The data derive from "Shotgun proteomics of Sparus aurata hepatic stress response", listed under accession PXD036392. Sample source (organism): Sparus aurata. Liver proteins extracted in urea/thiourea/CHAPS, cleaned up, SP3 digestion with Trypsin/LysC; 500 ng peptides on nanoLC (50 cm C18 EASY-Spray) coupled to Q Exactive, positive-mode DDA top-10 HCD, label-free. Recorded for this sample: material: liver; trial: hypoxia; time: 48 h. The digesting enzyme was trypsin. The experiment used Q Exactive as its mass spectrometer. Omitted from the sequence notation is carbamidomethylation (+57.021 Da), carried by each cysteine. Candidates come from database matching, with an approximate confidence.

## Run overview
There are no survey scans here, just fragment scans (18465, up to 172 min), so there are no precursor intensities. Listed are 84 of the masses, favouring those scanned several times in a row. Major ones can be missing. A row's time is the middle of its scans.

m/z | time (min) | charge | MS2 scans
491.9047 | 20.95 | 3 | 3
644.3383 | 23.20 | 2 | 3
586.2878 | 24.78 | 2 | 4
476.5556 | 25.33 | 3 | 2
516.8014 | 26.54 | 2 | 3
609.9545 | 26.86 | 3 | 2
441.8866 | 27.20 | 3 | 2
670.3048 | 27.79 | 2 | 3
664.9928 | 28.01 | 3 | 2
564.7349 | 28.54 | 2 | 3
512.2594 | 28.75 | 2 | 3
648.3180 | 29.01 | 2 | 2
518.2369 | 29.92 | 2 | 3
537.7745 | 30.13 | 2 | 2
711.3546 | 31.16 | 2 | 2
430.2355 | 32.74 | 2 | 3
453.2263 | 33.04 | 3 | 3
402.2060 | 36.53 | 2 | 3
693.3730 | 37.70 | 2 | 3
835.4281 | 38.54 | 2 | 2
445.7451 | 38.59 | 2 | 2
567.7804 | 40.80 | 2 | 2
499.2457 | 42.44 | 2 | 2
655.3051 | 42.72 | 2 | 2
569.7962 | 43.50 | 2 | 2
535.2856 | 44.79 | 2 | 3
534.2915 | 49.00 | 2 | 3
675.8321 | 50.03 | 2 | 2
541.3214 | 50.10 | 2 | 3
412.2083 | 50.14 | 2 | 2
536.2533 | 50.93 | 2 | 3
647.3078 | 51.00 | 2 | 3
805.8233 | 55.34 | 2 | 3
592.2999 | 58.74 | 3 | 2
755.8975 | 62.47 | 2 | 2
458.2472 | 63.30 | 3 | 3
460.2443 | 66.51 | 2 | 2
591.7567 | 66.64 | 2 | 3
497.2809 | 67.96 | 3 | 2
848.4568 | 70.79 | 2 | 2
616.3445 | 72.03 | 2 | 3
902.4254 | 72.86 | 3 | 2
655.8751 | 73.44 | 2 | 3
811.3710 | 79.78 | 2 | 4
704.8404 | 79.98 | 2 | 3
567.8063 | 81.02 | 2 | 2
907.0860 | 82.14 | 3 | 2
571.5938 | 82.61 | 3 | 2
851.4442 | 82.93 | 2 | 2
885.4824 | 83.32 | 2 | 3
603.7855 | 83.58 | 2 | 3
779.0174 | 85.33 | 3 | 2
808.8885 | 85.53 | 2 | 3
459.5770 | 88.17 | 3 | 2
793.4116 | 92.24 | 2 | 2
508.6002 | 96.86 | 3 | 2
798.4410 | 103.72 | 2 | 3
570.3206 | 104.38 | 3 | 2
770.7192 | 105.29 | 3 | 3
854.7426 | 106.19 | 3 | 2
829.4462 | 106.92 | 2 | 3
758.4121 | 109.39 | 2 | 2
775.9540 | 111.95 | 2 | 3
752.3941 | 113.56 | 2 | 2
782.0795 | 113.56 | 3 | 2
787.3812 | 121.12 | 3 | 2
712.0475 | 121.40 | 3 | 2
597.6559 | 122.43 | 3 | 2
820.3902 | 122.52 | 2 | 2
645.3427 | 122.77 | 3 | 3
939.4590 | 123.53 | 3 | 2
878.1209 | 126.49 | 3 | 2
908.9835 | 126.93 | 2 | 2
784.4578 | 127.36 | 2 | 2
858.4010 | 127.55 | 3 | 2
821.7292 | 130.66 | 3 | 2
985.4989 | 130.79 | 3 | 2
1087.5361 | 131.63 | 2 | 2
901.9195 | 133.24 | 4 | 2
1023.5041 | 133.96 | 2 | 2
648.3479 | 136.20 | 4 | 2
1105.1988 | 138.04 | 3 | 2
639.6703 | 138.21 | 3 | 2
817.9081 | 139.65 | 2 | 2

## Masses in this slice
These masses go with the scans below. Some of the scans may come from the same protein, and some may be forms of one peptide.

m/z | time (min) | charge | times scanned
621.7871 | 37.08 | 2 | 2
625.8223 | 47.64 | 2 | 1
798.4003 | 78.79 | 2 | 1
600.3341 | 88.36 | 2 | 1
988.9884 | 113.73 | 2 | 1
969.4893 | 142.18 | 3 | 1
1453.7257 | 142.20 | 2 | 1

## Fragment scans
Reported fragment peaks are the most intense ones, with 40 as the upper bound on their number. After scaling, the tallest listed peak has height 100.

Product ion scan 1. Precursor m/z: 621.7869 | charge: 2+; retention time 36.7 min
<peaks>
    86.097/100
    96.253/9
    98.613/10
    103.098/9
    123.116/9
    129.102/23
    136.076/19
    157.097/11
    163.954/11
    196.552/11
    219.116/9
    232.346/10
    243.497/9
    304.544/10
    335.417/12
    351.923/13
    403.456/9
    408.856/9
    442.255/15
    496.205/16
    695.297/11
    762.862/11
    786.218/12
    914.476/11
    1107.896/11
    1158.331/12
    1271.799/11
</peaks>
Peaks accounted for: {"y4": 496.205, "y6 +AQ": 695.297, "b2 +VG": 157.097, "a2": 129.102, "Imm-L/I": 86.097, "Imm-Y": 136.076}
ID: VGIYDAQSDM[Oxidation]K (probable)
Protein: Endoplasmic reticulum resident protein 27 (erp27, A0A671YHN1)

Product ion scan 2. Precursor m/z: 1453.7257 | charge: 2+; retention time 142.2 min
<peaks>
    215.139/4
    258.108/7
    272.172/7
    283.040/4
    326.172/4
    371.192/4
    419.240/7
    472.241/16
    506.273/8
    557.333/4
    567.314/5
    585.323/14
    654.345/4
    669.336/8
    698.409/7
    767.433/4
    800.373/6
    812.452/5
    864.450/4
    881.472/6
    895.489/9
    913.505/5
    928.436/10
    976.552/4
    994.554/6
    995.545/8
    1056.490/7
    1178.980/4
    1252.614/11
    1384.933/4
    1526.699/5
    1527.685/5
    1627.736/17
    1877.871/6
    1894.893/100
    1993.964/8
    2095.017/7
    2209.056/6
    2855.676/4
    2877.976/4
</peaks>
Peaks accounted for: {"y2 +PR": 272.172, "y3 +F": 419.240, "y4 +S": 506.273, "y5 +Y": 669.336, "y6 +M": 800.373, "y8 +GA": 928.436, "y9 +Q": 1056.490, "y11 +PV": 1252.614, "y13 +CN": 1526.699, "y14 +T": 1627.736, "y17 +PGI": 1894.893, "y18 +V": 1993.964, "y19 +T": 2095.017, "y20 +N": 2209.056, "b2 +LT": 215.139, "b4 +EQ": 472.241, "b5 +I": 585.323, "b6 +L": 698.409, "b7 +N": 812.452, "b8 +T": 913.505, "y17-NH3": 1877.871, "b3-H2O": 326.172, "b5-H2O": 567.314, "b8-H2O": 895.489, "b9-H2O": 994.554, "b9-NH3": 995.545, "a5": 557.333, "int(EQ)": 258.108, "int(EQI)": 371.192}
ID: LTEQILNTVPGITCNPVQGAMYSFPR (secure)
Protein: alanine transaminase (B6A7X7)

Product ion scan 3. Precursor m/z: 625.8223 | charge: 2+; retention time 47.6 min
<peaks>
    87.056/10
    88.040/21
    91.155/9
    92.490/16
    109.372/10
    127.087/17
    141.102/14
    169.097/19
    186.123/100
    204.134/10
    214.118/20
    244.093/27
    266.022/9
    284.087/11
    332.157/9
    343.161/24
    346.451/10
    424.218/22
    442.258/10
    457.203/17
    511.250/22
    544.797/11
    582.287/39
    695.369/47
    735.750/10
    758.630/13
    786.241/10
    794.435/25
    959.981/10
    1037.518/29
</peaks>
Peaks accounted for: {"y6": 695.369, "y7 +V": 794.435, "b3 +IND": 343.161, "b5 +GG": 457.203, "Imm-N": 87.056, "Imm-D": 88.040}
ID: INDGGVYITGNK (probable)
Protein: Receptor protein-tyrosine kinase (erbb3a, A0A671X535)

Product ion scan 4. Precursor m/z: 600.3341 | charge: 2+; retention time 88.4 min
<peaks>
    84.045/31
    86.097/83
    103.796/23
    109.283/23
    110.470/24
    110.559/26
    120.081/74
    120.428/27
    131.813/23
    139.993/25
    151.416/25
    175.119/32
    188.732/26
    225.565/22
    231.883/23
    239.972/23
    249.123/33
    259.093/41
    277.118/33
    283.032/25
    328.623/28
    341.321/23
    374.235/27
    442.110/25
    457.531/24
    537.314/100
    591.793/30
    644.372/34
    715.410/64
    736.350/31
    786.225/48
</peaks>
Peaks accounted for: {"y1 +R": 175.119, "y6": 644.372, "y7 +A": 715.410, "b2 +EE": 259.093, "Imm-E-H2O": 84.045, "Imm-L/I": 86.097}
ID: EELLAAEGVLR (favoured)
Protein: Glycine N-acyltransferase-like protein (LOC115596305, A0A671YNK0), if the peptide is right

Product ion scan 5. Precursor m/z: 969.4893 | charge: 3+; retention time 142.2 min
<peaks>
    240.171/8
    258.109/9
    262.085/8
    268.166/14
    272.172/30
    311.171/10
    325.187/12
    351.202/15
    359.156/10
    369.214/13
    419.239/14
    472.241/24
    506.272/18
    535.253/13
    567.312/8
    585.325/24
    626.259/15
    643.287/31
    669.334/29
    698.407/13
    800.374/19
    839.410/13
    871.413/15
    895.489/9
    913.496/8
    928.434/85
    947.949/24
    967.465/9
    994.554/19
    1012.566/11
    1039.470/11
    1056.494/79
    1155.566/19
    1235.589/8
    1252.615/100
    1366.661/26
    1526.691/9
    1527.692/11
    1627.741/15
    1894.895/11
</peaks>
Same neutral mass as scan 2, at another charge and at about the same time. Recurring here: scan 2's y5, y6, y8, y9, y11, y13, y14 and y17.
Peaks accounted for: {"y2 +PR": 272.172, "y3 +F": 419.239, "y4 +S": 506.272, "y5 +Y": 669.334, "y6 +M": 800.374, "y7 +A": 871.413, "y8 +G": 928.434, "y9 +Q": 1056.494, "y10 +V": 1155.566, "y11 +P": 1252.615, "y12 +N": 1366.661, "y13 +C": 1526.691, "y14 +T": 1627.741, "y17 +PGI": 1894.895, "y17(2+)": 947.949, "b4": 472.241, "b5 +I": 585.325, "b6 +L": 698.407, "b8 +NT": 913.496, "b9 +V": 1012.566, "y9-NH3": 1039.470, "y11-NH3": 1235.589, "b5-H2O": 567.312, "b8-H2O": 895.489, "b9-H2O": 994.554, "int(EQ)": 258.109, "int(TC)": 262.085, "int(PGI)": 268.166, "int(NPV)": 311.171, "int(PVQ)": 325.187, "int(TEQ)": 359.156, "int(PGIT)": 369.214, "int(PGITCN)": 643.287, "y13 13C": 1527.692}
ID: LTEQILNTVPGITCNPVQGAMYSFPR (secure)
Protein: alanine transaminase (B6A7X7)

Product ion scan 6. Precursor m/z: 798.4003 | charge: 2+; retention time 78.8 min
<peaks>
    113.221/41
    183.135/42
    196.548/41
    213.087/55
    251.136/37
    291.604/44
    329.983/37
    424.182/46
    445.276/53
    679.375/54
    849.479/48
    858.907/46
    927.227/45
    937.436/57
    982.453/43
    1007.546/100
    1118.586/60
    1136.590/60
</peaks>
Peaks accounted for: {"y4": 445.276, "y6 +SF": 679.375, "y8 +GI": 849.479, "y10 +GT": 1007.546, "y11 +E": 1136.590, "y11-H2O": 1118.586}
ID: ATGTEEGTGISFLQGK (probable)
Protein: Alpha-2-macroglobulin domain-containing protein (LOC115568597, A0A671V1M2)

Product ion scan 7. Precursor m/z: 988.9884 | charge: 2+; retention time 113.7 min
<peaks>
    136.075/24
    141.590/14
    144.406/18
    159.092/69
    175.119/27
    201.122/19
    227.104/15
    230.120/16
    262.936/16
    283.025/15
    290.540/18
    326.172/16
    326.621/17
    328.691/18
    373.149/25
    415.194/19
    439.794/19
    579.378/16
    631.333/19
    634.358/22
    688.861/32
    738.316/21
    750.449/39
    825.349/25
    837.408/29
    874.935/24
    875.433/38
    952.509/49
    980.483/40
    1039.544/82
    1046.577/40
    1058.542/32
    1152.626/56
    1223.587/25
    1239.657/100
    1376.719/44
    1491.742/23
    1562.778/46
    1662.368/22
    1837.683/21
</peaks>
Peaks accounted for: {"y1 +R": 175.119, "y6": 750.449, "y8 +SD": 952.509, "y9 +S": 1039.544, "y10 +I": 1152.626, "y11 +S": 1239.657, "y12 +H": 1376.719, "y12(2+)": 688.861, "y13 +D": 1491.742, "y14 +A": 1562.778, "y15(2+) +W": 874.935, "b3 +EVW": 415.194, "b6 +ADH": 738.316, "b7 +S": 825.349, "a2": 201.122, "p-NH3(2+)": 980.483, "int(WAD)": 373.149, "Imm-W": 159.092, "y15(2+) 13C": 875.433}
ID: EVWADHSISSDTITLFR (secure)
Protein: Endoplasmic reticulum resident protein 27 (erp27, A0A671YHN1)

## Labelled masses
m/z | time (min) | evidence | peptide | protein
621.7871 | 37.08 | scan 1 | VGIYDAQSDM[Oxidation]K | erp27
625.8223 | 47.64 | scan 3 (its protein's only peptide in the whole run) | INDGGVYITGNK | erbb3a (rests on one peptide)
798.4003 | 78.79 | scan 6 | ATGTEEGTGISFLQGK | Alpha-2-macroglobulin domain-containing protein (A0A671V1M2)
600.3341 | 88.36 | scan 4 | EELLAAEGVLR (uncertain) | Glycine N-acyltransferase-like protein (A0A671YNK0), if the peptide is right
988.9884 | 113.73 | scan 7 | EVWADHSISSDTITLFR | erp27
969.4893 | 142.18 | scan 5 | LTEQILNTVPGITCNPVQGAMYSFPR | alanine transaminase (B6A7X7)
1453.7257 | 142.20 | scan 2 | LTEQILNTVPGITCNPVQGAMYSFPR | alanine transaminase (B6A7X7)

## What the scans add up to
- Scans 1 and 7: 2 peptides of Endoplasmic reticulum resident protein 27 (erp27, A0A671YHN1). These scans cover residues 77-93 and 205-215 of its 254 residues.